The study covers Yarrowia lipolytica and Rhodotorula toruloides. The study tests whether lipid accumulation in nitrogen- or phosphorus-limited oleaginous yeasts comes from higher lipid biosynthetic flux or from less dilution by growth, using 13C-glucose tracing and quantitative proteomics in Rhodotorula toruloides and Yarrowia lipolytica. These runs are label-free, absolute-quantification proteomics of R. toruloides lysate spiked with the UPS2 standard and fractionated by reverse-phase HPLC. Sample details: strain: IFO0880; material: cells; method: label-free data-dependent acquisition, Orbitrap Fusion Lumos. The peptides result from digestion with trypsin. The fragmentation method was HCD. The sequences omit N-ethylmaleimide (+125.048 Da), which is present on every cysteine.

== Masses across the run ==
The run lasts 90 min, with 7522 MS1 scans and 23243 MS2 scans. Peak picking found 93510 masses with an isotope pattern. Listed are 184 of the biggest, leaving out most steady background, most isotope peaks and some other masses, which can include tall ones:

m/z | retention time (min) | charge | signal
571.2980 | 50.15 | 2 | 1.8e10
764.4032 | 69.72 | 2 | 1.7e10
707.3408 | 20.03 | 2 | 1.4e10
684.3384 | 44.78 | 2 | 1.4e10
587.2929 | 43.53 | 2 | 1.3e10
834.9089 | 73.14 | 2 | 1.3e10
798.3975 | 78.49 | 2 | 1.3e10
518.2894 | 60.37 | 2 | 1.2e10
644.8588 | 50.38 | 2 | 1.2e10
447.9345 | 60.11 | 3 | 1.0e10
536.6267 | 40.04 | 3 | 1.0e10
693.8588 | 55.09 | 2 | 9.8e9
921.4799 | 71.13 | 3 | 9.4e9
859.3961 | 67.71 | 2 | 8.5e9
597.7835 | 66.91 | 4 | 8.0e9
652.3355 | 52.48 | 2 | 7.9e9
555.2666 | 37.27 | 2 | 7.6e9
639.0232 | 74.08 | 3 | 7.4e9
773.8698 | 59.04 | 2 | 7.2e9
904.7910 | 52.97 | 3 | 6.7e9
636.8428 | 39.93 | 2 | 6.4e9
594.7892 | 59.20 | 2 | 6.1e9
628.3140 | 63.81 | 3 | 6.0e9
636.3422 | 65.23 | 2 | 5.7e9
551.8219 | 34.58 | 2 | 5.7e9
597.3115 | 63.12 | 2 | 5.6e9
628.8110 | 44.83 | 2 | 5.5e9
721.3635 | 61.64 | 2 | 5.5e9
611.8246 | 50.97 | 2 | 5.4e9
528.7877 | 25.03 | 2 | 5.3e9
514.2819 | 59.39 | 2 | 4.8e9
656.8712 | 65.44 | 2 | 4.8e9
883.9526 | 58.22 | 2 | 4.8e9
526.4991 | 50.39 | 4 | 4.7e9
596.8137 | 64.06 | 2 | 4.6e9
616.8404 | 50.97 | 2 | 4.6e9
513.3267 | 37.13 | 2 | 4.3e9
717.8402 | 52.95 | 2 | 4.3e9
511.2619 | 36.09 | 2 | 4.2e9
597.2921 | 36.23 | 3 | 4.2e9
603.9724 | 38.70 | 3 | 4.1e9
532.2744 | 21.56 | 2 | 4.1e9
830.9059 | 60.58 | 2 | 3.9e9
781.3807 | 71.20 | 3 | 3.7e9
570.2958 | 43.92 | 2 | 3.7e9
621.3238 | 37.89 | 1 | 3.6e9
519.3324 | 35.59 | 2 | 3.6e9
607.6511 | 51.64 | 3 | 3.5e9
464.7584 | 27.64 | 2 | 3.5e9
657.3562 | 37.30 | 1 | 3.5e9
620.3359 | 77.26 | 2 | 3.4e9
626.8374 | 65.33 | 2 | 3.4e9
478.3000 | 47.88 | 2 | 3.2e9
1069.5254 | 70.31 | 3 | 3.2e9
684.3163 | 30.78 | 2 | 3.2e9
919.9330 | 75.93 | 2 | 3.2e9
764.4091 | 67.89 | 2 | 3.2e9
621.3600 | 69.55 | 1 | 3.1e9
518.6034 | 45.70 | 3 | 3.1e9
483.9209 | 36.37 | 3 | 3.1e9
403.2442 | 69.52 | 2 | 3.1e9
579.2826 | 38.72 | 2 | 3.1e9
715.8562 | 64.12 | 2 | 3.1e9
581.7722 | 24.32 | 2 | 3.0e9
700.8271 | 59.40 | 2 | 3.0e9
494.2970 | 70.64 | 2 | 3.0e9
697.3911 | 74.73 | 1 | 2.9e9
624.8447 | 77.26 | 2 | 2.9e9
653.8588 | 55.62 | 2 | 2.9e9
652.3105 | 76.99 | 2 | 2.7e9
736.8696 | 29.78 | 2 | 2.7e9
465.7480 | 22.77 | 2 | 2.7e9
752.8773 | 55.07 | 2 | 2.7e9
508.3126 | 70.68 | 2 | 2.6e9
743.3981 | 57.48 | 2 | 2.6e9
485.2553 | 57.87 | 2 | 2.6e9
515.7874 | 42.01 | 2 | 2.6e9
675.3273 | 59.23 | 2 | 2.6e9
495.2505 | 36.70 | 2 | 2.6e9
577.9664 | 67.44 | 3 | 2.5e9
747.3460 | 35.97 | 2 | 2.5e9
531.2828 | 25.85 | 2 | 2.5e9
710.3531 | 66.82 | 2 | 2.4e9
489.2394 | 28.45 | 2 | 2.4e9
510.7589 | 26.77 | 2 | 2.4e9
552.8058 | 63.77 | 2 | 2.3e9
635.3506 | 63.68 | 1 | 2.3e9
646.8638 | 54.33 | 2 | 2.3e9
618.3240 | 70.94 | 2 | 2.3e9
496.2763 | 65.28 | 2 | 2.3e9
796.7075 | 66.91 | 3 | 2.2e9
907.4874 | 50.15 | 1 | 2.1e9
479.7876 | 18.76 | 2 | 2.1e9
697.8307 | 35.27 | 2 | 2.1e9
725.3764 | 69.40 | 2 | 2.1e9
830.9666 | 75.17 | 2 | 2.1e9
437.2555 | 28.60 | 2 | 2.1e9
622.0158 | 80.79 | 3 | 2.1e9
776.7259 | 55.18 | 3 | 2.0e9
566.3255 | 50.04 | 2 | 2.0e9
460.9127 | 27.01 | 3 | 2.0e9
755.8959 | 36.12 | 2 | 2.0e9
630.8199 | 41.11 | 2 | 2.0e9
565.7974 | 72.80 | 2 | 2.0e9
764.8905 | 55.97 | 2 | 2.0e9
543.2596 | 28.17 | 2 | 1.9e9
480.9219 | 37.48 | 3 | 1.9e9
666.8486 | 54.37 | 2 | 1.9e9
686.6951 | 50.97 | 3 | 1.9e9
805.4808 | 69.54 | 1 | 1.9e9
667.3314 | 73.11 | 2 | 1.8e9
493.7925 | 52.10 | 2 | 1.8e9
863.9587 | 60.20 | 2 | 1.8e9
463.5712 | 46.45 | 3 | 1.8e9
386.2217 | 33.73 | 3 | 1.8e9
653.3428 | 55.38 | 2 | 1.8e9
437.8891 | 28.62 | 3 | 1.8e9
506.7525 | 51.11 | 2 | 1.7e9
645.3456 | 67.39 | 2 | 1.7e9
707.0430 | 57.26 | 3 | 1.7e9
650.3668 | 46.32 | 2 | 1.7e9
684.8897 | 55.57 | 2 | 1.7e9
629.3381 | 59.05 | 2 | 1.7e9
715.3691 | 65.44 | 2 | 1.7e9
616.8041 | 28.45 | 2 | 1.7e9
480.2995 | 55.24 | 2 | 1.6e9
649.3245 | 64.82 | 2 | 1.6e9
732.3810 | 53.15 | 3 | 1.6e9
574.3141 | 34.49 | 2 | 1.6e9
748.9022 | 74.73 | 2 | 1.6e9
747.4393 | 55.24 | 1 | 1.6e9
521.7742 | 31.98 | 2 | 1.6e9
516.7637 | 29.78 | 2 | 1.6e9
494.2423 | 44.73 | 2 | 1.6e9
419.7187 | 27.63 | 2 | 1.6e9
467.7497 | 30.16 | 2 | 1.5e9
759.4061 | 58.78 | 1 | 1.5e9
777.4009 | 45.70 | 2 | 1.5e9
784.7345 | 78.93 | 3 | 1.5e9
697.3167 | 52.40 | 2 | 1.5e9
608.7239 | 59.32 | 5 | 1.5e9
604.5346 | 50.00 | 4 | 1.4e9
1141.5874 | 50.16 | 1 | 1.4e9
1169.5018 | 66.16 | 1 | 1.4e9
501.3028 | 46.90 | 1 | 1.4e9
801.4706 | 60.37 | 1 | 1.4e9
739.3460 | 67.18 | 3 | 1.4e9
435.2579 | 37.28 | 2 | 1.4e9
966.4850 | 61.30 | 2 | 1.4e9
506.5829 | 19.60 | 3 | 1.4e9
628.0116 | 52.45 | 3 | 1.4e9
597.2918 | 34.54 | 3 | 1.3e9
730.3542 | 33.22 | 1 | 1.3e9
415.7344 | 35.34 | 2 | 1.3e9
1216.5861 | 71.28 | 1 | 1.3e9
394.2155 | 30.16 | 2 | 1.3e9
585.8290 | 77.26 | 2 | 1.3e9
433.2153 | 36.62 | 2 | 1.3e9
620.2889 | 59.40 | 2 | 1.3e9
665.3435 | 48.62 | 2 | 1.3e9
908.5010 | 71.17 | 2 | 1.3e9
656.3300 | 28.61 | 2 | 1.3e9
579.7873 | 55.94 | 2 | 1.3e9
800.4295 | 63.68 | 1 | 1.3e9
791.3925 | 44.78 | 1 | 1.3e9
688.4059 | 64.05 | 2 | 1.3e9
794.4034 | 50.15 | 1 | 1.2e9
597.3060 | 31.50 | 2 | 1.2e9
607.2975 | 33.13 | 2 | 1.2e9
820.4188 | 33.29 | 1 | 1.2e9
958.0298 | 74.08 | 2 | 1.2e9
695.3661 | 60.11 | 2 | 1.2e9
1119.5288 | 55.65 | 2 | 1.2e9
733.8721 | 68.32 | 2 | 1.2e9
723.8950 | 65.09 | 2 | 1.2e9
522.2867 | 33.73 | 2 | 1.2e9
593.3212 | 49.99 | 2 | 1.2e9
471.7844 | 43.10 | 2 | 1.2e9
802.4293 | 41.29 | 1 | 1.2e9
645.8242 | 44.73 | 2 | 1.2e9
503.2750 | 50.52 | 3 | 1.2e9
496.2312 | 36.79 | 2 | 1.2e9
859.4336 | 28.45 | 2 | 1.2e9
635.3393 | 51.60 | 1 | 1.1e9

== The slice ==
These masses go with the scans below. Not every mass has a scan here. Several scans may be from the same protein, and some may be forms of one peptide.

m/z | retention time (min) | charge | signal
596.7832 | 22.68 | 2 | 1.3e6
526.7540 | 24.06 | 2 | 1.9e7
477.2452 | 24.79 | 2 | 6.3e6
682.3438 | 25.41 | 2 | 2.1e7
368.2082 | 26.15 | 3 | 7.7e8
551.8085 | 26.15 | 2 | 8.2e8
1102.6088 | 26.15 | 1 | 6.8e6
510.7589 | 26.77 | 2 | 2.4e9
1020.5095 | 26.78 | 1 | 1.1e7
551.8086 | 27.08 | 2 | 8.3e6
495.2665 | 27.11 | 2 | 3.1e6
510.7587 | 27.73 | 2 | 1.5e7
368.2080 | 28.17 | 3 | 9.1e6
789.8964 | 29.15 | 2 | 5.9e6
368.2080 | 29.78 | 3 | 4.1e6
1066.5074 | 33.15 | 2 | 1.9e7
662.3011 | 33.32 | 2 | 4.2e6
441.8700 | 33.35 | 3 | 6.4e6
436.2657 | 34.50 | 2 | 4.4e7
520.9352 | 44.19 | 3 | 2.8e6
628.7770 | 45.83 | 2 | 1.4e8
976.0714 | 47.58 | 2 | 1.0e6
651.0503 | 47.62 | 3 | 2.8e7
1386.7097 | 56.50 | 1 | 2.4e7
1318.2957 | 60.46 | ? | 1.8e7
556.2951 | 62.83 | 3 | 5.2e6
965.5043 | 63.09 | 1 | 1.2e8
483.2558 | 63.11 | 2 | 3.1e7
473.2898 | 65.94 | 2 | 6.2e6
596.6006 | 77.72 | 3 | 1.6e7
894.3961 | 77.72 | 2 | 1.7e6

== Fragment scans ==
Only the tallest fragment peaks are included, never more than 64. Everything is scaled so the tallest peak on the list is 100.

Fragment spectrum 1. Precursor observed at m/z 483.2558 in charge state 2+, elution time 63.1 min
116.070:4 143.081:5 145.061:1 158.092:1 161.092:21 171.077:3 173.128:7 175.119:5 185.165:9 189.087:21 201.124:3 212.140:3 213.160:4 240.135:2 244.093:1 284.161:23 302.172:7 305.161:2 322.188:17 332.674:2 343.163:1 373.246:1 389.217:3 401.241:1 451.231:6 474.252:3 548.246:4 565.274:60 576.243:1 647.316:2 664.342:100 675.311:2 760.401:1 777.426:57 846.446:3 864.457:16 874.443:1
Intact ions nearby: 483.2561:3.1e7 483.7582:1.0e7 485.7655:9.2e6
Matched peaks: {"175.12": "y(1)", "322.19": "y(2)", "451.23": "y(3)", "565.27": "y(4)", "664.34": "y(5)", "332.67": "y(5)^2", "777.43": "y(6)", "389.22": "y(6)^2", "864.46": "y(7)", "189.09": "b(2)", "302.17": "b(3)", "401.24": "b(4)", "158.09": "y(1)-17", "305.16": "y(2)-17", "548.25": "y(4)-17", "647.32": "y(5)-17", "760.40": "y(6)-17", "846.45": "y(7)-18", "171.08": "b(2)-18", "284.16": "b(3)-18", "161.09": "a(2)", "373.25": "a(4)", "474.25": "precursor-18^2", "173.13": "internal-SI-28", "185.17": "internal-IV-28", "201.12": "internal-SI", "213.16": "internal-IV", "244.09": "internal-NE", "343.16": "internal-VNE"}
Likeliest peptide: TSIVNEFR
Chance of being right: 0.99
Protein: FGENESH: predicted gene_16.44 protein (FGENESH: predicted gene_16.44, A0A0K3CR26)

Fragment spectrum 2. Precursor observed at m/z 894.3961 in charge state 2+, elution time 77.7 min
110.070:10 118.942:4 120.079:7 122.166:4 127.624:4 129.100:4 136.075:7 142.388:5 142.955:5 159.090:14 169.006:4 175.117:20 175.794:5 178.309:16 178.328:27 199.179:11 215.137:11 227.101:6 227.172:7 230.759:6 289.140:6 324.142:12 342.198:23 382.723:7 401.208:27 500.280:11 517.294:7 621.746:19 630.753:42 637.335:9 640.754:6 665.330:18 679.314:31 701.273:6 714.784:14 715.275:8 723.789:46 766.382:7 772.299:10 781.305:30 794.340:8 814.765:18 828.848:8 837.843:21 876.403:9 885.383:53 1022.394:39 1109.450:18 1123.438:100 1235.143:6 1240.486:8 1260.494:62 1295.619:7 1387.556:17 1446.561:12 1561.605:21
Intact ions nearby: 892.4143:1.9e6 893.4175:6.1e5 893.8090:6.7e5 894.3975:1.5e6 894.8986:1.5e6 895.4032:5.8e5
Matched peaks: {"175.12": "y(1)", "401.21": "y(3)", "679.31": "y(5)", "794.34": "y(6)", "1022.39": "y(7)", "1123.44": "y(8)", "1260.49": "y(9)", "630.75": "y(9)^2", "1446.56": "y(10)", "723.79": "y(10)^2", "1561.61": "y(11)", "781.31": "y(11)^2", "837.84": "y(12)^2", "227.17": "b(2)", "342.20": "b(3)", "665.33": "b(5)", "766.38": "b(6)", "1109.45": "b(8)", "1240.49": "b(9)", "1387.56": "b(10)", "621.75": "y(9)-18^2", "714.78": "y(10)-18^2", "715.28": "y(10)-17^2", "772.30": "y(11)-18^2", "199.18": "a(2)", "637.34": "a(5)", "885.38": "precursor-18^2", "227.10": "internal-PE", "324.14": "internal-WH", "110.07": "imm H", "120.08": "imm F", "159.09": "imm W"}
Likeliest peptide: ILDWHTCDMFPER
Chance of being right: 0.99
Protein: Adenylate kinase isoenzyme 6 homolog (RHTO0S_01e12552g, A0A061AMU1)

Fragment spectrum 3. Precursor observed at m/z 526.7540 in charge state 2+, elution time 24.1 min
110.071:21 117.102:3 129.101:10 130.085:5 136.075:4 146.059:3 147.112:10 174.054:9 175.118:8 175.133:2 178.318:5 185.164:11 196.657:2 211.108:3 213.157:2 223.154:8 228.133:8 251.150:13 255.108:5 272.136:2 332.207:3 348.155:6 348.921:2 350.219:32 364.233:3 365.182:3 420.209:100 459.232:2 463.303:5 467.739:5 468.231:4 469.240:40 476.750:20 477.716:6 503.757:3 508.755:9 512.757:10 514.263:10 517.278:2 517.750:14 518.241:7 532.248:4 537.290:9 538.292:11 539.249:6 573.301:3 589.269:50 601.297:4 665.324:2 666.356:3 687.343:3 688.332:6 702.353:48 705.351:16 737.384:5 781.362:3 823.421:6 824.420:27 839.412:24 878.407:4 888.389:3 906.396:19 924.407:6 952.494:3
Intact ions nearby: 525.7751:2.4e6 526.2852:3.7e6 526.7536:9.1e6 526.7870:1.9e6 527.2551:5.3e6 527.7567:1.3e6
Matched peaks: {"147.11": "y(1)", "365.18": "y(2)", "539.25": "y(4)", "781.36": "y(6)", "469.24": "y(7)^2", "272.14": "b(2)", "514.26": "b(4)", "601.30": "b(5)", "688.33": "b(6)", "906.40": "b(7)", "129.10": "y(1)-18", "130.09": "y(1)-17", "348.16": "y(2)-17", "255.11": "b(2)-17", "888.39": "b(7)-18", "573.30": "a(5)", "878.41": "a(7)", "517.75": "precursor-18^2", "518.24": "precursor-17^2"}
Likeliest peptide: DRLESSW[Dioxidation]K
Chance of being right: 0.90
Protein: FGENESH: predicted gene_16.44 protein (FGENESH: predicted gene_16.44, A0A0K3CR26)

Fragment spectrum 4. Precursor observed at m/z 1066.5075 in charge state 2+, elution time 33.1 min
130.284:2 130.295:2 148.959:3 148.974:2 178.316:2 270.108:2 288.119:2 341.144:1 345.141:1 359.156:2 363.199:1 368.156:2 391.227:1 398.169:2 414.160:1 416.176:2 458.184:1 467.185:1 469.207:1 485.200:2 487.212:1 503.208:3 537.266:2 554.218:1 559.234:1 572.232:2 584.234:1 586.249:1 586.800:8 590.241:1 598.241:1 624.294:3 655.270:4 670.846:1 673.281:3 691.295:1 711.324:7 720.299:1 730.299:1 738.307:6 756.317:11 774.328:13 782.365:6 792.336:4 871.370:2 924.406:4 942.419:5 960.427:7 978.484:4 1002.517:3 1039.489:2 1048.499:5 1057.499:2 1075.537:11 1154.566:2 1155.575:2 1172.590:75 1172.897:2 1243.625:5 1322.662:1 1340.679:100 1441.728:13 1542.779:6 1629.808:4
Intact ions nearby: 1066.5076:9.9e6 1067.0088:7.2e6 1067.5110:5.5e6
Matched peaks: {"363.20": "y(3)", "537.27": "y(5)", "624.29": "y(6)", "711.32": "y(7)", "782.37": "y(8)", "978.48": "y(10)", "1075.54": "y(11)", "1172.59": "y(12)", "586.80": "y(12)^2", "1243.63": "y(13)", "1340.68": "y(14)", "670.85": "y(14)^2", "1441.73": "y(15)", "1542.78": "y(16)", "1629.81": "y(17)", "288.12": "b(3)", "359.16": "b(4)", "416.18": "b(5)", "503.21": "b(6)", "590.24": "b(7)", "691.30": "b(8)", "792.34": "b(9)", "960.43": "b(11)", "1155.58": "y(12)-17", "1322.66": "y(14)-18", "270.11": "b(3)-18", "341.14": "b(4)-18", "398.17": "b(5)-18", "485.20": "b(6)-18", "572.23": "b(7)-18", "673.28": "b(8)-18", "774.33": "b(9)-18", "942.42": "b(11)-18", "345.14": "internal-SEAG"}
Likeliest peptide: ASEAGSSTTPAPPPVASSSSSTR
Chance of being right: 0.99
Protein: SAC domain-containing protein (FGENESH: predicted gene_9.310, A0A0K3CJI7)

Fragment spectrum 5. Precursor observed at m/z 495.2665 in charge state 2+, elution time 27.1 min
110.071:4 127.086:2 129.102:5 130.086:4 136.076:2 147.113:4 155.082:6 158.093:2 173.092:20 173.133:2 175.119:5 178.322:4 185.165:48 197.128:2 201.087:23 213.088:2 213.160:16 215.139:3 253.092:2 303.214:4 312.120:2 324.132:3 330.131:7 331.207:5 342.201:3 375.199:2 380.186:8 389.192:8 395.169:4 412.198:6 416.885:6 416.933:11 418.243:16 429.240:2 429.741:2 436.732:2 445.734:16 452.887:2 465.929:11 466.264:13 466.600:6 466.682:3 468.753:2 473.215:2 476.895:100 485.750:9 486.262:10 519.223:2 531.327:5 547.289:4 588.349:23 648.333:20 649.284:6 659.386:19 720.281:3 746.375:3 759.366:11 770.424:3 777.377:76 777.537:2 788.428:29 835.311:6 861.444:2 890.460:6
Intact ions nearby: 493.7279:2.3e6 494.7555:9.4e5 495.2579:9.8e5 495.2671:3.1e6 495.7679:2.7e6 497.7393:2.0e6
Matched peaks: {"147.11": "y(1)", "303.21": "y(2)", "418.24": "y(3)", "547.29": "y(4)", "648.33": "y(5)", "777.38": "y(6)", "389.19": "y(6)^2", "890.46": "y(7)", "445.73": "y(7)^2", "213.16": "b(2)", "342.20": "b(3)", "129.10": "y(1)-18", "130.09": "y(1)-17", "759.37": "y(6)-18", "380.19": "y(6)-18^2", "436.73": "y(7)-18^2", "185.17": "a(2)", "486.26": "precursor-18^2"}
Likeliest peptide: VIETEDRK
Chance of being right: 0.99
Protein: FGENESH: predicted gene_16.44 protein (FGENESH: predicted gene_16.44, A0A0K3CR26)

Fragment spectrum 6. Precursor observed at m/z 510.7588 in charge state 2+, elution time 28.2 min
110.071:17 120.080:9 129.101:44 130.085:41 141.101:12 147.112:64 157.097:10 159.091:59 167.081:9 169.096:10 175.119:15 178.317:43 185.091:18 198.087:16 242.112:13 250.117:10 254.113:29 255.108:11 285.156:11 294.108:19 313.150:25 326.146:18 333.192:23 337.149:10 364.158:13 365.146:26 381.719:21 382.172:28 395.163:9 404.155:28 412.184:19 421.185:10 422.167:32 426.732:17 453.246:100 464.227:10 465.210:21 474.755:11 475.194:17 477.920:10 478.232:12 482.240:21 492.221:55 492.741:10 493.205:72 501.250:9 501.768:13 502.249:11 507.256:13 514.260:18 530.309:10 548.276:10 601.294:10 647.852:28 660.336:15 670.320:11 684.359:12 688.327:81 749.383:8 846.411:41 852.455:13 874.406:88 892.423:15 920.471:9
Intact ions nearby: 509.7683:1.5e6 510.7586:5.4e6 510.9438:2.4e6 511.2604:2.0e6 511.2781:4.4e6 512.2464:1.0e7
Relative to scan 3, the neutral mass is about 31.99 Da lighter. The peaks in common include that scan's b(4), b(5), b(6) and y(1). Moved by the same mass, divided by the ion's charge: scan 3's b(7) to 874.41, y(2) to 333.19, y(4) to 507.26, y(6) to 749.38, y(7)^2 to 453.25.
Matched peaks: {"147.11": "y(1)", "333.19": "y(2)", "507.26": "y(4)", "749.38": "y(6)", "453.25": "y(7)^2", "514.26": "b(4)", "601.29": "b(5)", "688.33": "b(6)", "874.41": "b(7)", "129.10": "y(1)-18", "130.09": "y(1)-17", "255.11": "b(2)-17", "670.32": "b(6)-18", "660.34": "a(6)", "846.41": "a(7)", "502.25": "precursor-17^2", "159.09": "imm W"}
Likeliest peptide: DRLESSWK
Chance of being right: 0.98
Protein: FGENESH: predicted gene_16.44 protein (FGENESH: predicted gene_16.44, A0A0K3CR26)

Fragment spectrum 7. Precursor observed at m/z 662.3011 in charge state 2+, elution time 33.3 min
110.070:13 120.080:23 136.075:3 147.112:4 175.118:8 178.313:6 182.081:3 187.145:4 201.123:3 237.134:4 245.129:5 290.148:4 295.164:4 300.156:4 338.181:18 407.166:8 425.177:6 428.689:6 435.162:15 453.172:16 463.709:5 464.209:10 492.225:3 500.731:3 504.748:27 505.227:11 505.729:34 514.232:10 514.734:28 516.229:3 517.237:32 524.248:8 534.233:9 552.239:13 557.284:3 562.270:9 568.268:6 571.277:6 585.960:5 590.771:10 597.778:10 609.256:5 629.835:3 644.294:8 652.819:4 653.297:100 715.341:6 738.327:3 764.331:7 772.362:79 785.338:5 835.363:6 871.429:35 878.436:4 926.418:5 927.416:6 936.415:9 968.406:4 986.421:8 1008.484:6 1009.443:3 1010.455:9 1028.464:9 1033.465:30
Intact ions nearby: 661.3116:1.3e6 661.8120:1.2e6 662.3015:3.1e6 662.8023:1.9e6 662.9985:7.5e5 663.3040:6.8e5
Matched peaks: {"175.12": "y(1)", "338.18": "y(2)", "568.27": "y(4)", "715.34": "y(5)", "772.36": "y(6)", "871.43": "y(7)", "1008.48": "y(8)", "504.75": "y(8)^2", "597.78": "y(10)^2", "453.17": "b(4)", "552.24": "b(5)", "609.26": "b(6)", "986.42": "b(9)", "435.16": "b(4)-18", "534.23": "b(5)-18", "738.33": "b(7)-18", "968.41": "b(9)-18", "425.18": "a(4)", "524.25": "a(5)", "653.30": "precursor-18^2", "237.13": "internal-HV", "110.07": "imm H", "120.08": "imm F", "136.08": "imm Y"}
Likeliest peptide: EGEHVGFTEYR
Chance of being right: 0.99
Protein: Chromatin remodeling complex subunit (AAT19DRAFT_16000, A0A2T0A5F8)
Further peaks fit a co-eluting peptide: AAFPTATEEEEK (2+), giving y(1) 147.11, b(3) 290.15, y(6) 764.33, y(7) 835.36, y(8) 936.42, y(9) 1033.47

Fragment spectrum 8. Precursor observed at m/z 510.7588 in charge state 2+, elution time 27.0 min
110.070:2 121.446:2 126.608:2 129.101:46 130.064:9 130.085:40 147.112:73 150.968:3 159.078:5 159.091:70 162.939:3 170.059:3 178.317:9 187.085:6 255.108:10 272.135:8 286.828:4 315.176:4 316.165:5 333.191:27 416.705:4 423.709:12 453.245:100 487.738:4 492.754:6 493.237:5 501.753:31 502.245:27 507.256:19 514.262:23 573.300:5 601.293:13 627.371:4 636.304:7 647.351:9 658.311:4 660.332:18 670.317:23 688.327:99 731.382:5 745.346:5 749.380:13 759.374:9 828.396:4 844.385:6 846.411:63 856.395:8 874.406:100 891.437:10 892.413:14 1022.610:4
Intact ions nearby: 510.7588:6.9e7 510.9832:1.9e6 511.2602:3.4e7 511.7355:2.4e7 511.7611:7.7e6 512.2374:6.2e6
The same precursor as scan 6. Shared peaks include that scan's b(5), b(6), b(7), y(1), y(2), y(4), y(6) and y(7)^2.
Matched peaks: {"147.11": "y(1)", "333.19": "y(2)", "507.26": "y(4)", "636.30": "y(5)", "749.38": "y(6)", "453.25": "y(7)^2", "272.14": "b(2)", "514.26": "b(4)", "601.29": "b(5)", "688.33": "b(6)", "874.41": "b(7)", "129.10": "y(1)-18", "130.09": "y(1)-17", "316.17": "y(2)-17", "255.11": "b(2)-17", "670.32": "b(6)-18", "856.40": "b(7)-18", "573.30": "a(5)", "660.33": "a(6)", "846.41": "a(7)", "501.75": "precursor-18^2", "502.25": "precursor-17^2", "159.09": "imm W"}
Likeliest peptide: DRLESSWK
Chance of being right: 0.99
Protein: FGENESH: predicted gene_16.44 protein (FGENESH: predicted gene_16.44, A0A0K3CR26)

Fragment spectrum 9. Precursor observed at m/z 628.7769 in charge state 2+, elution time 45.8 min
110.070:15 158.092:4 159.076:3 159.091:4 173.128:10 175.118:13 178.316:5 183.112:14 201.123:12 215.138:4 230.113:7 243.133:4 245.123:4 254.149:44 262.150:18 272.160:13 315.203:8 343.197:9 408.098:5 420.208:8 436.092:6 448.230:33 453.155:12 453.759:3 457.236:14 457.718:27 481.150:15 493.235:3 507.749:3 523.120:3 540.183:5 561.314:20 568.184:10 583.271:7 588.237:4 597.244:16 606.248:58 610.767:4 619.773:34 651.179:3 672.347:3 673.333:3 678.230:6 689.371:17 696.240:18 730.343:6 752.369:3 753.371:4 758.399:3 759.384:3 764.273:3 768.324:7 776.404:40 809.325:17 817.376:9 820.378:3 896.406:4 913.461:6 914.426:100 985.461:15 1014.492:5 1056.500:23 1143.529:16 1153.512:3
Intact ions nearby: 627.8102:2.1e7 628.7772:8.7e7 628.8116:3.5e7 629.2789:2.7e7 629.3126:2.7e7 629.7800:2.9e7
Matched peaks: {"175.12": "y(1)", "262.15": "y(2)", "448.23": "y(3)", "561.31": "y(4)", "689.37": "y(5)", "776.40": "y(6)", "913.46": "y(7)", "457.24": "y(7)^2", "481.15": "b(3)", "568.18": "b(4)", "696.24": "b(5)", "809.33": "b(6)", "158.09": "y(1)-17", "245.12": "y(2)-17", "672.35": "y(5)-17", "758.40": "y(6)-18", "759.38": "y(6)-17", "678.23": "b(5)-18", "453.16": "a(3)", "540.18": "a(4)", "619.77": "precursor-18^2", "110.07": "imm H", "159.09": "imm W"}
Likeliest peptide: CDHSQLWSR
Chance of being right: 0.99
Protein: Adenylate kinase isoenzyme 6 homolog (RHTO0S_01e12552g, A0A061AMU1)
Further peaks fit a co-eluting peptide: LSAAPSFYSADK (2+), giving b(2) 201.12, b(3) 272.16, b(4) 343.20, y(4) 420.21, y(5) 583.27, y(6) 730.34, y(7) 817.38, y(8) 914.43, y(9) 985.46, y(10) 1056.50, y(11) 1143.53

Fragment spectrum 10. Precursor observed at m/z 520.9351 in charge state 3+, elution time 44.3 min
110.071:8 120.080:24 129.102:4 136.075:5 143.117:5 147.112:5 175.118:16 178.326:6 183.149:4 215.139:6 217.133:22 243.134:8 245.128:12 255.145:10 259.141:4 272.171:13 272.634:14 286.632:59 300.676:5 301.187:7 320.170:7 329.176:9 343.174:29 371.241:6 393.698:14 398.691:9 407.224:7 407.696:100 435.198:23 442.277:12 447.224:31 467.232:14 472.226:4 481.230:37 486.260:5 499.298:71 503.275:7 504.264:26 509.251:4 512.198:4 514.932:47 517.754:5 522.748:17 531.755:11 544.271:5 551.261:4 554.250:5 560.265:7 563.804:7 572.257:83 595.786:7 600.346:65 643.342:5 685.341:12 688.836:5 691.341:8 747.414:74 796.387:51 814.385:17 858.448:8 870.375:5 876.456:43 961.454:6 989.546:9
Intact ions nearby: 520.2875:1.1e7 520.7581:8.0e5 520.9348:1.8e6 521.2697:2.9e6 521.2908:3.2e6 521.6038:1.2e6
Matched peaks: {"175.12": "y(1)", "272.17": "y(2)", "371.24": "y(3)", "442.28": "y(4)", "499.30": "y(5)", "600.35": "y(6)", "300.68": "y(6)^2", "747.41": "y(7)", "876.46": "y(8)", "989.55": "y(9)", "563.80": "y(10)^2", "320.17": "b(2)", "435.20": "b(3)", "572.26": "b(4)", "286.63": "b(4)^2", "685.34": "b(5)", "343.17": "b(5)^2", "814.39": "b(6)", "407.70": "b(6)^2", "961.45": "b(7)", "481.23": "b(7)^2", "531.76": "b(8)^2", "560.27": "b(9)^2", "595.79": "b(10)^2", "255.15": "y(2)-17", "858.45": "y(8)-18", "554.25": "b(4)-18", "398.69": "b(6)-18^2", "472.23": "b(7)-18^2", "522.75": "b(8)-18^2", "551.26": "b(9)-18^2", "514.93": "precursor-18^3", "215.14": "internal-LE-28", "243.13": "internal-LE", "110.07": "imm H", "120.08": "imm F", "136.08": "imm Y"}
Likeliest peptide: RYDHLEFTGAVPR
Chance of being right: 0.99
Protein: Mannosyltransferase (FGENESH: predicted gene_15.192, A0A0K3CRE4)

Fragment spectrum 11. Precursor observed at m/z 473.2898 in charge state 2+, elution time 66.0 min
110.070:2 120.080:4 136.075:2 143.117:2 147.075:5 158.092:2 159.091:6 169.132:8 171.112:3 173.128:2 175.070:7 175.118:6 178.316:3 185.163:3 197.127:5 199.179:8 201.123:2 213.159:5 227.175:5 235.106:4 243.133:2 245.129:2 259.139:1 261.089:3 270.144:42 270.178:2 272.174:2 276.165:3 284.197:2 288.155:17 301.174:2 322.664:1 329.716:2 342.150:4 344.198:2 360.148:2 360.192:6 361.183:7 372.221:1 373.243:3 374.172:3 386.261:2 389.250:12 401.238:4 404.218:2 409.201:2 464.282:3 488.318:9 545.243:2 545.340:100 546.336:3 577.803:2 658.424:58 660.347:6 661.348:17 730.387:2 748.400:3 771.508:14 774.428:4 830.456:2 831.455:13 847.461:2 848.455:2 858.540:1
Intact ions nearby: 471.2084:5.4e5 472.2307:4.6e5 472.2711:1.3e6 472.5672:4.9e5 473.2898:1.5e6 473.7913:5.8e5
Matched peaks: {"175.12": "y(1)", "276.17": "y(2)", "389.25": "y(3)", "488.32": "y(4)", "545.34": "y(5)", "658.42": "y(6)", "329.72": "y(6)^2", "771.51": "y(7)", "386.26": "y(7)^2", "858.54": "y(8)", "175.07": "b(2)", "288.16": "b(3)", "401.24": "b(4)", "158.09": "y(1)-17", "259.14": "y(2)-17", "372.22": "y(3)-17", "270.14": "b(3)-18", "147.08": "a(2)", "373.24": "a(4)", "464.28": "precursor-18^2", "143.12": "internal-LG-28", "171.11": "internal-LG", "173.13": "internal-SL-28", "185.16": "internal-VL-28", "199.18": "internal-LL-28", "201.12": "internal-SL", "213.16": "internal-VL", "227.18": "internal-LL", "284.20": "internal-LLG"}
Likeliest peptide: SSLLGVLTR
Chance of being right: 0.99
Protein: RHTO0S05e02124g1_1 (RHTO0S_05e02124g, A0A061ARZ7)

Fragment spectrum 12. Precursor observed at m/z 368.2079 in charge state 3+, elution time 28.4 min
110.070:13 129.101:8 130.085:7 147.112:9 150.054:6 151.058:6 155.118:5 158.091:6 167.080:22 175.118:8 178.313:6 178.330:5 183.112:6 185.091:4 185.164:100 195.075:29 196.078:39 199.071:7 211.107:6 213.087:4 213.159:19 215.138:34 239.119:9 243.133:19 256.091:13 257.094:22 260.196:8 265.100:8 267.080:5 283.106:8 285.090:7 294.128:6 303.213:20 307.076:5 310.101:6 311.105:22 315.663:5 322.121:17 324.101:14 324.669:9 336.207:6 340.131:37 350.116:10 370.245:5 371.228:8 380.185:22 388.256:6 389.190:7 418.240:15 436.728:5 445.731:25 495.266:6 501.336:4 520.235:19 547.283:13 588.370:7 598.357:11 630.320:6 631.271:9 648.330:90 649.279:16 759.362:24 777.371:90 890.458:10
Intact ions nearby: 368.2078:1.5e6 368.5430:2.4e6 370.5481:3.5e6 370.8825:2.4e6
Relative to scan 5, this peptide measures about 113.08 Da heavier. Shared peaks include scan 5's y(2), y(3), y(4), y(5), y(6), y(6)^2, y(7) and y(7)^2.
Matched peaks: {"147.11": "y(1)", "303.21": "y(2)", "418.24": "y(3)", "547.28": "y(4)", "648.33": "y(5)", "324.67": "y(5)^2", "777.37": "y(6)", "389.19": "y(6)^2", "890.46": "y(7)", "445.73": "y(7)^2", "495.27": "y(8)^2", "213.16": "b(2)", "129.10": "y(1)-18", "130.09": "y(1)-17", "630.32": "y(5)-18", "315.66": "y(5)-18^2", "759.36": "y(6)-18", "380.19": "y(6)-18^2", "436.73": "y(7)-18^2", "185.16": "a(2)", "215.14": "internal-IE-28", "243.13": "internal-IE"}
Likeliest peptide: LVIETEDRK
Chance of being right: 0.99
Protein: FGENESH: predicted gene_16.44 protein (FGENESH: predicted gene_16.44, A0A0K3CR26)

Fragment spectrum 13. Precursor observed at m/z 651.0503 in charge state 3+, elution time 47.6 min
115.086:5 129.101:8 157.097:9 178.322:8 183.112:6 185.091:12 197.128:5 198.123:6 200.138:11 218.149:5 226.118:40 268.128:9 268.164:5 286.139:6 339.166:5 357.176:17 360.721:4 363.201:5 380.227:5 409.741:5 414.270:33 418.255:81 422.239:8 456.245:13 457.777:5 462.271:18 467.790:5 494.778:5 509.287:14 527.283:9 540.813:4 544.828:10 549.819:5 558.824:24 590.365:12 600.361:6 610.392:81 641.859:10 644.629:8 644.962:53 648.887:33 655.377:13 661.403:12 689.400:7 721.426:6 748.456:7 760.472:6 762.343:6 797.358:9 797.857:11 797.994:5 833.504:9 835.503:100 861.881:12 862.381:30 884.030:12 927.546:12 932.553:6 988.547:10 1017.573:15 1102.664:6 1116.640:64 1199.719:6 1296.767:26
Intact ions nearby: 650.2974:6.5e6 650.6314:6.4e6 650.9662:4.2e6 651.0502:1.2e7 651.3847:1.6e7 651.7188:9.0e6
Matched peaks: {"218.15": "y(2)", "414.27": "y(4)", "610.39": "y(6)", "835.50": "y(8)", "418.26": "y(8)^2", "467.79": "y(9)^2", "1102.66": "y(11)", "1199.72": "y(12)", "600.36": "y(12)^2", "1296.77": "y(13)", "648.89": "y(13)^2", "748.46": "y(15)^2", "797.99": "y(16)^2", "833.50": "y(17)^2", "884.03": "y(18)^2", "927.55": "y(19)^2", "185.09": "b(2)", "286.14": "b(3)", "357.18": "b(4)", "456.25": "b(5)", "527.28": "b(6)", "655.38": "b(7)", "1017.57": "b(11)", "509.29": "b(11)^2", "1116.64": "b(12)", "558.82": "b(12)^2", "129.10": "y(1)-18", "200.14": "y(2)-18", "721.43": "y(7)-17", "409.74": "y(8)-17^2", "268.13": "b(3)-18", "339.17": "b(4)-18", "549.82": "b(12)-18^2", "157.10": "a(2)", "197.13": "internal-VP", "198.12": "internal-PQ-28", "226.12": "internal-PQ", "268.16": "internal-PAV", "363.20": "internal-PPPA", "422.24": "internal-VPQP", "462.27": "internal-PPPAV"}
Likeliest peptide: PSTAVAKPPPAVPQPVPVAK
Chance of being right: 0.99
Protein: Chromatin remodeling complex subunit (AAT19DRAFT_16000, A0A2T0A5F8)

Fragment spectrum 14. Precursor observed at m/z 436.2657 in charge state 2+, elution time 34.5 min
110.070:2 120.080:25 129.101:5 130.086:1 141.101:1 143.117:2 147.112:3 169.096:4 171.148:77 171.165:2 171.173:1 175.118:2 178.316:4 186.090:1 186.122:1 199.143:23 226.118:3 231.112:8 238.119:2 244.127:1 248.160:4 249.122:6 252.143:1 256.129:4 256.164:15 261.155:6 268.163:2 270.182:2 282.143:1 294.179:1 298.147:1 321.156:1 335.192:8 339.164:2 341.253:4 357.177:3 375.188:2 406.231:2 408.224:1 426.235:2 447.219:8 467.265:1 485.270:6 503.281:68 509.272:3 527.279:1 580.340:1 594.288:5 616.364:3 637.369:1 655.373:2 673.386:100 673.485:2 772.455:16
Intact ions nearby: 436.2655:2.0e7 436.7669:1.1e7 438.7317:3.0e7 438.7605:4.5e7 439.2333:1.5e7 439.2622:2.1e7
Matched peaks: {"147.11": "y(1)", "248.16": "y(2)", "335.19": "y(3)", "406.23": "y(4)", "503.28": "y(5)", "252.14": "y(5)^2", "616.36": "y(6)", "673.39": "y(7)", "772.46": "y(8)", "199.14": "b(2)", "256.16": "b(3)", "129.10": "y(1)-18", "130.09": "y(1)-17", "485.27": "y(5)-18", "655.37": "y(7)-18", "171.15": "a(2)", "141.10": "internal-PA-28", "169.10": "internal-PA", "238.12": "internal-PAS-18", "256.13": "internal-PAS", "268.16": "internal-GLP", "270.18": "internal-VGL", "357.18": "internal-PAST"}
Likeliest peptide: VVGLPASTK
Chance of being right: 0.99
Protein: SAC domain-containing protein (FGENESH: predicted gene_9.310, A0A0K3CJI7)

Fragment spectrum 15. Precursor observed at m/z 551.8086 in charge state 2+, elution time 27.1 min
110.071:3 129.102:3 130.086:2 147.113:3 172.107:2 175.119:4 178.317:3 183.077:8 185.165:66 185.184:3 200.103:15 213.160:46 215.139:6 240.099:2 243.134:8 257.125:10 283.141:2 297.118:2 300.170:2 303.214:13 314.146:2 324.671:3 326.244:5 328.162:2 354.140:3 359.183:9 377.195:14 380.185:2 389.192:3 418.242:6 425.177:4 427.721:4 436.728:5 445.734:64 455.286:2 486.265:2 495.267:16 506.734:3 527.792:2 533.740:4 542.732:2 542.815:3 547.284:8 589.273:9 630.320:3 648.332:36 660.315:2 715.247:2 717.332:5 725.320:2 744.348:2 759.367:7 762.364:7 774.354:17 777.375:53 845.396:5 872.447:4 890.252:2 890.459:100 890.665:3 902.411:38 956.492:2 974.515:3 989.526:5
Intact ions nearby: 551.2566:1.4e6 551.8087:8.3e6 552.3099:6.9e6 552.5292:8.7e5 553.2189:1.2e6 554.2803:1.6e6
Same neutral mass as scan 12, in a different charge state. Shared peaks include that scan's y(4), y(5), y(5)^2, y(6), y(6)^2, y(7), y(7)^2 and y(8)^2.
Matched peaks: {"147.11": "y(1)", "303.21": "y(2)", "418.24": "y(3)", "547.28": "y(4)", "648.33": "y(5)", "324.67": "y(5)^2", "777.38": "y(6)", "389.19": "y(6)^2", "890.46": "y(7)", "445.73": "y(7)^2", "989.53": "y(8)", "495.27": "y(8)^2", "213.16": "b(2)", "326.24": "b(3)", "455.29": "b(4)", "129.10": "y(1)-18", "130.09": "y(1)-17", "630.32": "y(5)-18", "759.37": "y(6)-18", "380.19": "y(6)-18^2", "872.45": "y(7)-18", "436.73": "y(7)-18^2", "486.27": "y(8)-18^2", "185.17": "a(2)", "215.14": "internal-IE-28", "243.13": "internal-IE"}
Likeliest peptide: LVIETEDRK
Chance of being right: 0.99
Protein: FGENESH: predicted gene_16.44 protein (FGENESH: predicted gene_16.44, A0A0K3CR26)

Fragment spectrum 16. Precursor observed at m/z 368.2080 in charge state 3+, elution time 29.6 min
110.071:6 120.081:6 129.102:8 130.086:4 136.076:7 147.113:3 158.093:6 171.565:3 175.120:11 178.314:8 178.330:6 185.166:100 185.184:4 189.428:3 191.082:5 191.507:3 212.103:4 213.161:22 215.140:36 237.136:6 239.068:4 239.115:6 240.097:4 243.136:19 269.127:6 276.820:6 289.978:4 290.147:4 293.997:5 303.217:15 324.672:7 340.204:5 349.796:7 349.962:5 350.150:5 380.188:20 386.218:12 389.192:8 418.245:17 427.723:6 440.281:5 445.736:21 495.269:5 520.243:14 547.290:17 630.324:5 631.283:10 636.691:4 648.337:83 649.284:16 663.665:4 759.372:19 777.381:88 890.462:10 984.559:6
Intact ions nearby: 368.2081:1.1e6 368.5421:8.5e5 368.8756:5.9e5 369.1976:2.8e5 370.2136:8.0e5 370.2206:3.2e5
Same precursor as scan 12. Recurring here: scan 12's y(4), y(5), y(5)^2, y(6), y(6)^2, y(7), y(7)^2 and y(8)^2.
Matched peaks: {"147.11": "y(1)", "303.22": "y(2)", "418.25": "y(3)", "547.29": "y(4)", "648.34": "y(5)", "324.67": "y(5)^2", "777.38": "y(6)", "389.19": "y(6)^2", "890.46": "y(7)", "445.74": "y(7)^2", "495.27": "y(8)^2", "213.16": "b(2)", "129.10": "y(1)-18", "130.09": "y(1)-17", "630.32": "y(5)-18", "759.37": "y(6)-18", "380.19": "y(6)-18^2", "185.17": "a(2)", "215.14": "internal-IE-28", "243.14": "internal-IE"}
Likeliest peptide: LVIETEDRK
Chance of being right: 0.99
Protein: FGENESH: predicted gene_16.44 protein (FGENESH: predicted gene_16.44, A0A0K3CR26)

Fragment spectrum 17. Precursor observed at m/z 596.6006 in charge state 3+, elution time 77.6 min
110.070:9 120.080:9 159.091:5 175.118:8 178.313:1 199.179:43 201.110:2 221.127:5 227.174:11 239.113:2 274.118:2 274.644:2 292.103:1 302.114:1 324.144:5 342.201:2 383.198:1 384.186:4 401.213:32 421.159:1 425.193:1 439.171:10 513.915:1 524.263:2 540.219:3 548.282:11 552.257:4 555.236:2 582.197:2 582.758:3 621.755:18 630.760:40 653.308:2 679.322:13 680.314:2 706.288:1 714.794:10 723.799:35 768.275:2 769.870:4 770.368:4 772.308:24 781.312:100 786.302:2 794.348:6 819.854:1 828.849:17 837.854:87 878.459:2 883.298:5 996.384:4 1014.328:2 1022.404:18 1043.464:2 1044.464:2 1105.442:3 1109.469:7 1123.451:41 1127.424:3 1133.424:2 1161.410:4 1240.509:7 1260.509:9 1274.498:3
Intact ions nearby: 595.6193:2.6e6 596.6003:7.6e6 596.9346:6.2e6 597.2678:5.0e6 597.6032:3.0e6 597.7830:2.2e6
The same neutral mass as scan 2, in a different charge state and at about the same time. The peaks in common include that scan's y(6), y(7), y(8), y(9), y(9)^2, y(10)^2, y(11)^2 and y(12)^2.
Matched peaks: {"175.12": "y(1)", "401.21": "y(3)", "201.11": "y(3)^2", "548.28": "y(4)", "274.64": "y(4)^2", "679.32": "y(5)", "794.35": "y(6)", "1022.40": "y(7)", "1123.45": "y(8)", "1260.51": "y(9)", "630.76": "y(9)^2", "723.80": "y(10)^2", "781.31": "y(11)^2", "837.85": "y(12)^2", "227.17": "b(2)", "342.20": "b(3)", "1109.47": "b(8)", "555.24": "b(8)^2", "1240.51": "b(9)", "384.19": "y(3)-17", "1105.44": "y(8)-18", "621.76": "y(9)-18^2", "714.79": "y(10)-18^2", "772.31": "y(11)-18^2", "828.85": "y(12)-18^2", "199.18": "a(2)", "239.11": "internal-HT", "274.12": "internal-DW-28", "302.11": "internal-DW", "324.14": "internal-WH", "425.19": "internal-WHT", "439.17": "internal-DWH", "540.22": "internal-DWHT", "552.26": "internal-LDWH", "582.20": "internal-HTCD", "110.07": "imm H", "120.08": "imm F", "159.09": "imm W"}
Likeliest peptide: ILDWHTCDMFPER
Chance of being right: 0.99
Protein: Adenylate kinase isoenzyme 6 homolog (RHTO0S_01e12552g, A0A061AMU1)

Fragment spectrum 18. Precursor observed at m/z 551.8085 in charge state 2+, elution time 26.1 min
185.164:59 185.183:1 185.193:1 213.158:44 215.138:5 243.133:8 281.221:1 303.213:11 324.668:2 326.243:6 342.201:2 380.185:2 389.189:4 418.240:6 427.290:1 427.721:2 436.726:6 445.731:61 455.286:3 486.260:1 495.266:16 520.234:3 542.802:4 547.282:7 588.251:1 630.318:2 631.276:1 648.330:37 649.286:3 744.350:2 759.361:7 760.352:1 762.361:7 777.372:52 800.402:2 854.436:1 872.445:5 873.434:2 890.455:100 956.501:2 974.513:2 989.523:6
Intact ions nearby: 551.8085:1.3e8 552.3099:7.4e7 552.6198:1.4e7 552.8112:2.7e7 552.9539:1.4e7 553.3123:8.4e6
Same precursor as scan 15. Recurring here: that scan's y(5), y(5)^2, y(6), y(6)^2, y(7), y(7)^2, y(8) and y(8)^2.
Matched peaks: {"303.21": "y(2)", "418.24": "y(3)", "547.28": "y(4)", "648.33": "y(5)", "324.67": "y(5)^2", "777.37": "y(6)", "389.19": "y(6)^2", "890.46": "y(7)", "445.73": "y(7)^2", "989.52": "y(8)", "495.27": "y(8)^2", "213.16": "b(2)", "326.24": "b(3)", "455.29": "b(4)", "800.40": "b(7)", "956.50": "b(8)", "630.32": "y(5)-18", "759.36": "y(6)-18", "760.35": "y(6)-17", "380.19": "y(6)-18^2", "872.45": "y(7)-18", "873.43": "y(7)-17", "436.73": "y(7)-18^2", "486.26": "y(8)-18^2", "185.16": "a(2)", "427.29": "a(4)", "542.80": "precursor-18^2", "215.14": "internal-IE-28", "243.13": "internal-IE", "342.20": "internal-VIE"}
Likeliest peptide: LVIETEDRK
Chance of being right: 0.99
Protein: FGENESH: predicted gene_16.44 protein (FGENESH: predicted gene_16.44, A0A0K3CR26)

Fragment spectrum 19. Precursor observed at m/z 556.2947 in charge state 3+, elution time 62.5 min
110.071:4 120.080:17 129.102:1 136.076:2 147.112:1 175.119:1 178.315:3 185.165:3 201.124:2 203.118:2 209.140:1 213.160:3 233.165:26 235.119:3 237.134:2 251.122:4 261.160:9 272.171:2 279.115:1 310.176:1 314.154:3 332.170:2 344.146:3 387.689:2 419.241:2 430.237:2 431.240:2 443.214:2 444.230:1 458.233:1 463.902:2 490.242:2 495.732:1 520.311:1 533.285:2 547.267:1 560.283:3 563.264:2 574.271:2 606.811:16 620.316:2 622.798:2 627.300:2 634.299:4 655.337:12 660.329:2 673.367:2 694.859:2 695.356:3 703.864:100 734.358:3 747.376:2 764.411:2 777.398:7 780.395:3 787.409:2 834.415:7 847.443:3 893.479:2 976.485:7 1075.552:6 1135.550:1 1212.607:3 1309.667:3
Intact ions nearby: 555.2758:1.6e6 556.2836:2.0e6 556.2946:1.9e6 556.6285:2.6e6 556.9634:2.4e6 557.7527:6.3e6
Matched peaks: {"175.12": "y(1)", "272.17": "y(2)", "419.24": "y(3)", "533.29": "y(4)", "620.32": "y(5)", "734.36": "y(6)", "847.44": "y(7)", "976.49": "y(8)", "1075.55": "y(9)", "1212.61": "y(10)", "606.81": "y(10)^2", "1309.67": "y(11)", "655.34": "y(11)^2", "703.86": "y(12)^2", "777.40": "y(13)^2", "261.16": "b(2)", "694.86": "y(12)-18^2", "695.36": "y(12)-17^2", "233.17": "a(2)", "209.14": "internal-HV-28", "235.12": "internal-PH", "237.13": "internal-HV", "332.17": "internal-PPH", "431.24": "internal-PPHV", "560.28": "internal-PPHVE", "673.37": "internal-PPHVEI", "110.07": "imm H", "120.08": "imm F"}
Likeliest peptide: IFPPHVEINSNFPR
Chance of being right: 0.99
Protein: SAC domain-containing protein (FGENESH: predicted gene_9.310, A0A0K3CJI7)

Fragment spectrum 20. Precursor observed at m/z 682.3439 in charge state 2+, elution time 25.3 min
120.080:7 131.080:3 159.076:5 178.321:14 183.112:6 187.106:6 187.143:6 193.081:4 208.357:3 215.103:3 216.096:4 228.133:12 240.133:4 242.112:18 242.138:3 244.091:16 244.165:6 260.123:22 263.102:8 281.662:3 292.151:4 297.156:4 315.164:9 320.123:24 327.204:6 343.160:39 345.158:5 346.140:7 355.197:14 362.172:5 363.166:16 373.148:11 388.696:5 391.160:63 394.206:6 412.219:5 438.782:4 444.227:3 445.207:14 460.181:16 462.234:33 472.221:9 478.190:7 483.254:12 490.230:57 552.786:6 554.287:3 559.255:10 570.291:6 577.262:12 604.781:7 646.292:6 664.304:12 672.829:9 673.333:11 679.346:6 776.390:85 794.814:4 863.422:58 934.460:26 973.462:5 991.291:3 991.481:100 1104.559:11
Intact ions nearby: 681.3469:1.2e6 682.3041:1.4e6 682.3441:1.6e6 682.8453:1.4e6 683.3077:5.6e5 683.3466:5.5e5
Matched peaks: {"679.35": "y(7)", "776.39": "y(8)", "388.70": "y(8)^2", "863.42": "y(9)", "934.46": "y(10)", "991.48": "y(11)", "1104.56": "y(12)", "552.79": "y(12)^2", "159.08": "b(2)", "260.12": "b(3)", "973.46": "y(11)-18", "242.11": "b(3)-18", "355.20": "b(4)-18", "412.22": "b(5)-18", "483.25": "b(6)-18", "570.29": "b(7)-18", "131.08": "a(2)", "673.33": "precursor-18^2", "216.10": "internal-GAS", "343.16": "internal-ASPS"}
Likeliest peptide: SATLGASPSSTTAGR
Chance of being right: 0.99
Protein: R3H-associated N-terminal domain-containing protein (FGENESH: predicted gene_11.3, A0A0K3CR13)

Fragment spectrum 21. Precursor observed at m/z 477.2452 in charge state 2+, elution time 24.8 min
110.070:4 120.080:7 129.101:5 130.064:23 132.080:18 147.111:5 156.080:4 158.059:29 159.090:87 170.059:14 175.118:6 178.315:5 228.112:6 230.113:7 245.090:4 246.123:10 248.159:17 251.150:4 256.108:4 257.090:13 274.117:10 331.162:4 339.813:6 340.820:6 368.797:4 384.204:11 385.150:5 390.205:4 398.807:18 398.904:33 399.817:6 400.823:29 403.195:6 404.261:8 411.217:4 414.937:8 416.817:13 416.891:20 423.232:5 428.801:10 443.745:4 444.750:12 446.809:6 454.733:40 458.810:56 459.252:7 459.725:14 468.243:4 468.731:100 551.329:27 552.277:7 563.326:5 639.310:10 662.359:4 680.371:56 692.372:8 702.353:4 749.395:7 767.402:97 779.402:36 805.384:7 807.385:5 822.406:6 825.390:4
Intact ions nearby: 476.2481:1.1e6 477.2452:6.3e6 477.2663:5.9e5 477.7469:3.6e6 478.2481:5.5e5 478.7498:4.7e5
Matched peaks: {"147.11": "y(1)", "404.26": "y(3)", "551.33": "y(4)", "680.37": "y(5)", "767.40": "y(6)", "384.20": "y(6)^2", "274.12": "b(2)", "129.10": "y(1)-18", "662.36": "y(5)-18", "749.40": "y(6)-18", "256.11": "b(2)-18", "385.15": "b(3)-18", "246.12": "a(2)", "468.24": "precursor-18^2", "468.73": "precursor-17^2", "120.08": "imm F", "159.09": "imm W"}
Likeliest peptide: WSEFTRK
Chance of being right: 0.99
Protein: Mannosyltransferase (FGENESH: predicted gene_15.192, A0A0K3CRE4)

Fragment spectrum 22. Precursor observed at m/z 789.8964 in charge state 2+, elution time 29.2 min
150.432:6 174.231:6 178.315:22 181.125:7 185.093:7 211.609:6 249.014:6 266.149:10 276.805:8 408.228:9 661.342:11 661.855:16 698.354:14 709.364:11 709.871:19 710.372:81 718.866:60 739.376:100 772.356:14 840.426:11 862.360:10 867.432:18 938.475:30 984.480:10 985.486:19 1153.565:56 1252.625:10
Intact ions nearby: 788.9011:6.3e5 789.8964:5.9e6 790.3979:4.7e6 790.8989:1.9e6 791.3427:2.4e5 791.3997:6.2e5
Matched peaks: {"739.38": "y(7)", "867.43": "y(8)", "938.48": "y(9)", "1153.57": "y(11)", "1252.63": "y(12)", "718.87": "y(14)^2", "840.43": "b(9)", "408.23": "b(5)-18", "185.09": "internal-PS"}
Likeliest peptide: AAPSVSQAQPGPPSER
Chance of being right: 0.90
Protein: Chromatin remodeling complex subunit (AAT19DRAFT_16000, A0A2T0A5F8)

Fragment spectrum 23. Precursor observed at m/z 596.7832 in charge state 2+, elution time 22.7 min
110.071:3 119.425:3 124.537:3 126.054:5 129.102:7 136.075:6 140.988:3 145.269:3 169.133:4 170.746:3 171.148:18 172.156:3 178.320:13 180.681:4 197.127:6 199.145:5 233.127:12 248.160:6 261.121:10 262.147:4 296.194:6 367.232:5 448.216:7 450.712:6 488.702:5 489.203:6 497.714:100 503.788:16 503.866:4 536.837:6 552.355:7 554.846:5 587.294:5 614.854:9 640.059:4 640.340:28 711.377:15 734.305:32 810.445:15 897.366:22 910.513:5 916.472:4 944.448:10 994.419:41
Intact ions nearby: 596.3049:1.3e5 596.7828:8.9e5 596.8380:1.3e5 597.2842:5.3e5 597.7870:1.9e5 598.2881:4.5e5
Matched peaks: {"262.15": "y(2)", "448.22": "y(4)", "734.31": "y(7)", "897.37": "y(8)", "994.42": "y(9)", "497.71": "y(9)^2", "199.15": "b(2)", "296.19": "b(3)", "488.70": "y(9)-18^2", "489.20": "y(9)-17^2", "171.15": "a(2)", "169.13": "internal-VP-28", "197.13": "internal-VP", "233.13": "internal-PY-28", "261.12": "internal-PY", "136.08": "imm Y"}
Likeliest peptide: VVPYNGDGESR
Chance of being right: 0.99
Protein: Chromatin remodeling complex subunit (AAT19DRAFT_16000, A0A2T0A5F8)

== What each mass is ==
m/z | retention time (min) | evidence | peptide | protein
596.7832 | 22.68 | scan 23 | VVPYNGDGESR | Chromatin remodeling complex subunit (A0A2T0A5F8)
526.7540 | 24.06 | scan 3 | DRLESSW[Dioxidation]K | FGENESH: predicted gene_16.44 protein (A0A0K3CR26)
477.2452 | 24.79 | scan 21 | WSEFTRK | Mannosyltransferase (A0A0K3CRE4)
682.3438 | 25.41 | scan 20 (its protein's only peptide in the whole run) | SATLGASPSSTTAGR | R3H-associated N-terminal domain-containing protein (A0A0K3CR13) (rests on one peptide)
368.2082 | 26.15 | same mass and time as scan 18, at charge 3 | LVIETEDRK | FGENESH: predicted gene_16.44 protein (A0A0K3CR26)
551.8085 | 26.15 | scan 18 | LVIETEDRK | FGENESH: predicted gene_16.44 protein (A0A0K3CR26)
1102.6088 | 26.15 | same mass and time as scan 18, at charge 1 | LVIETEDRK | FGENESH: predicted gene_16.44 protein (A0A0K3CR26)
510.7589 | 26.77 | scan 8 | DRLESSWK | FGENESH: predicted gene_16.44 protein (A0A0K3CR26)
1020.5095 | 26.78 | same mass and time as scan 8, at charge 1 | DRLESSWK | FGENESH: predicted gene_16.44 protein (A0A0K3CR26)
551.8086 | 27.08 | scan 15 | LVIETEDRK | FGENESH: predicted gene_16.44 protein (A0A0K3CR26)
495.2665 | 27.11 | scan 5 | VIETEDRK | FGENESH: predicted gene_16.44 protein (A0A0K3CR26)
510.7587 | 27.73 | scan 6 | DRLESSWK | FGENESH: predicted gene_16.44 protein (A0A0K3CR26)
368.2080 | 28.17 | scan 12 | LVIETEDRK | FGENESH: predicted gene_16.44 protein (A0A0K3CR26)
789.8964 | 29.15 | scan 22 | AAPSVSQAQPGPPSER | Chromatin remodeling complex subunit (A0A2T0A5F8)
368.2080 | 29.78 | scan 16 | LVIETEDRK | FGENESH: predicted gene_16.44 protein (A0A0K3CR26)
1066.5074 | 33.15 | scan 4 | ASEAGSSTTPAPPPVASSSSSTR | SAC domain-containing protein (A0A0K3CJI7)
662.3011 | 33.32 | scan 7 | EGEHVGFTEYR | Chromatin remodeling complex subunit (A0A2T0A5F8)
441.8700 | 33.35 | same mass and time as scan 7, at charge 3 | EGEHVGFTEYR | Chromatin remodeling complex subunit (A0A2T0A5F8)
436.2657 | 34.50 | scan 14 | VVGLPASTK | SAC domain-containing protein (A0A0K3CJI7)
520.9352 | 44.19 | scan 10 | RYDHLEFTGAVPR | Mannosyltransferase (A0A0K3CRE4)
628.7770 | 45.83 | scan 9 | CDHSQLWSR | Adenylate kinase isoenzyme 6 homolog (A0A061AMU1)
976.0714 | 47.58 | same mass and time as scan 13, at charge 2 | PSTAVAKPPPAVPQPVPVAK | Chromatin remodeling complex subunit (A0A2T0A5F8)
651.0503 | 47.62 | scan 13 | PSTAVAKPPPAVPQPVPVAK | Chromatin remodeling complex subunit (A0A2T0A5F8)
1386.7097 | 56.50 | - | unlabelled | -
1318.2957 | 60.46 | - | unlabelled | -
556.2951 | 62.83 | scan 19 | IFPPHVEINSNFPR | SAC domain-containing protein (A0A0K3CJI7)
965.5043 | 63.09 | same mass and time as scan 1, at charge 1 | TSIVNEFR | FGENESH: predicted gene_16.44 protein (A0A0K3CR26)
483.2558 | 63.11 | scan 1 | TSIVNEFR | FGENESH: predicted gene_16.44 protein (A0A0K3CR26)
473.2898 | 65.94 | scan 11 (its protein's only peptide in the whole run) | SSLLGVLTR | RHTO0S05e02124g1_1 (A0A061ARZ7) (rests on one peptide)
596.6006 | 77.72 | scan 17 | ILDWHTCDMFPER | Adenylate kinase isoenzyme 6 homolog (A0A061AMU1)
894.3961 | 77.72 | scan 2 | ILDWHTCDMFPER | Adenylate kinase isoenzyme 6 homolog (A0A061AMU1)

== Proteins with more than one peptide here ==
- Scans 1, 3, 5, 6, 8, 12, 15, 16 and 18: 4 peptides of FGENESH: predicted gene_16.44 protein (FGENESH: predicted gene_16.44, A0A0K3CR26). These scans cover residues 558-565, 577-585 and 597-604 of its 793 residues.
- Scans 2, 9 and 17: 2 peptides of Adenylate kinase isoenzyme 6 homolog (RHTO0S_01e12552g, A0A061AMU1). These scans cover residues 87-99 and 109-117 of its 187 residues.
- Scans 4, 14 and 19: 3 peptides of SAC domain-containing protein (FGENESH: predicted gene_9.310, A0A0K3CJI7). These scans cover residues 1291-1313, 1421-1434 and 1599-1607 of its 1682 residues.
- Scans 7, 13, 22 and 23: 4 peptides of Chromatin remodeling complex subunit (AAT19DRAFT_16000, A0A2T0A5F8). These scans cover residues 813-823, 996-1006, 1706-1721 and 1953-1972 of its 1986 residues.
- Scans 10 and 21: 2 peptides of Mannosyltransferase (FGENESH: predicted gene_15.192, A0A0K3CRE4). These scans cover residues 52-64 and 520-526 of its 536 residues.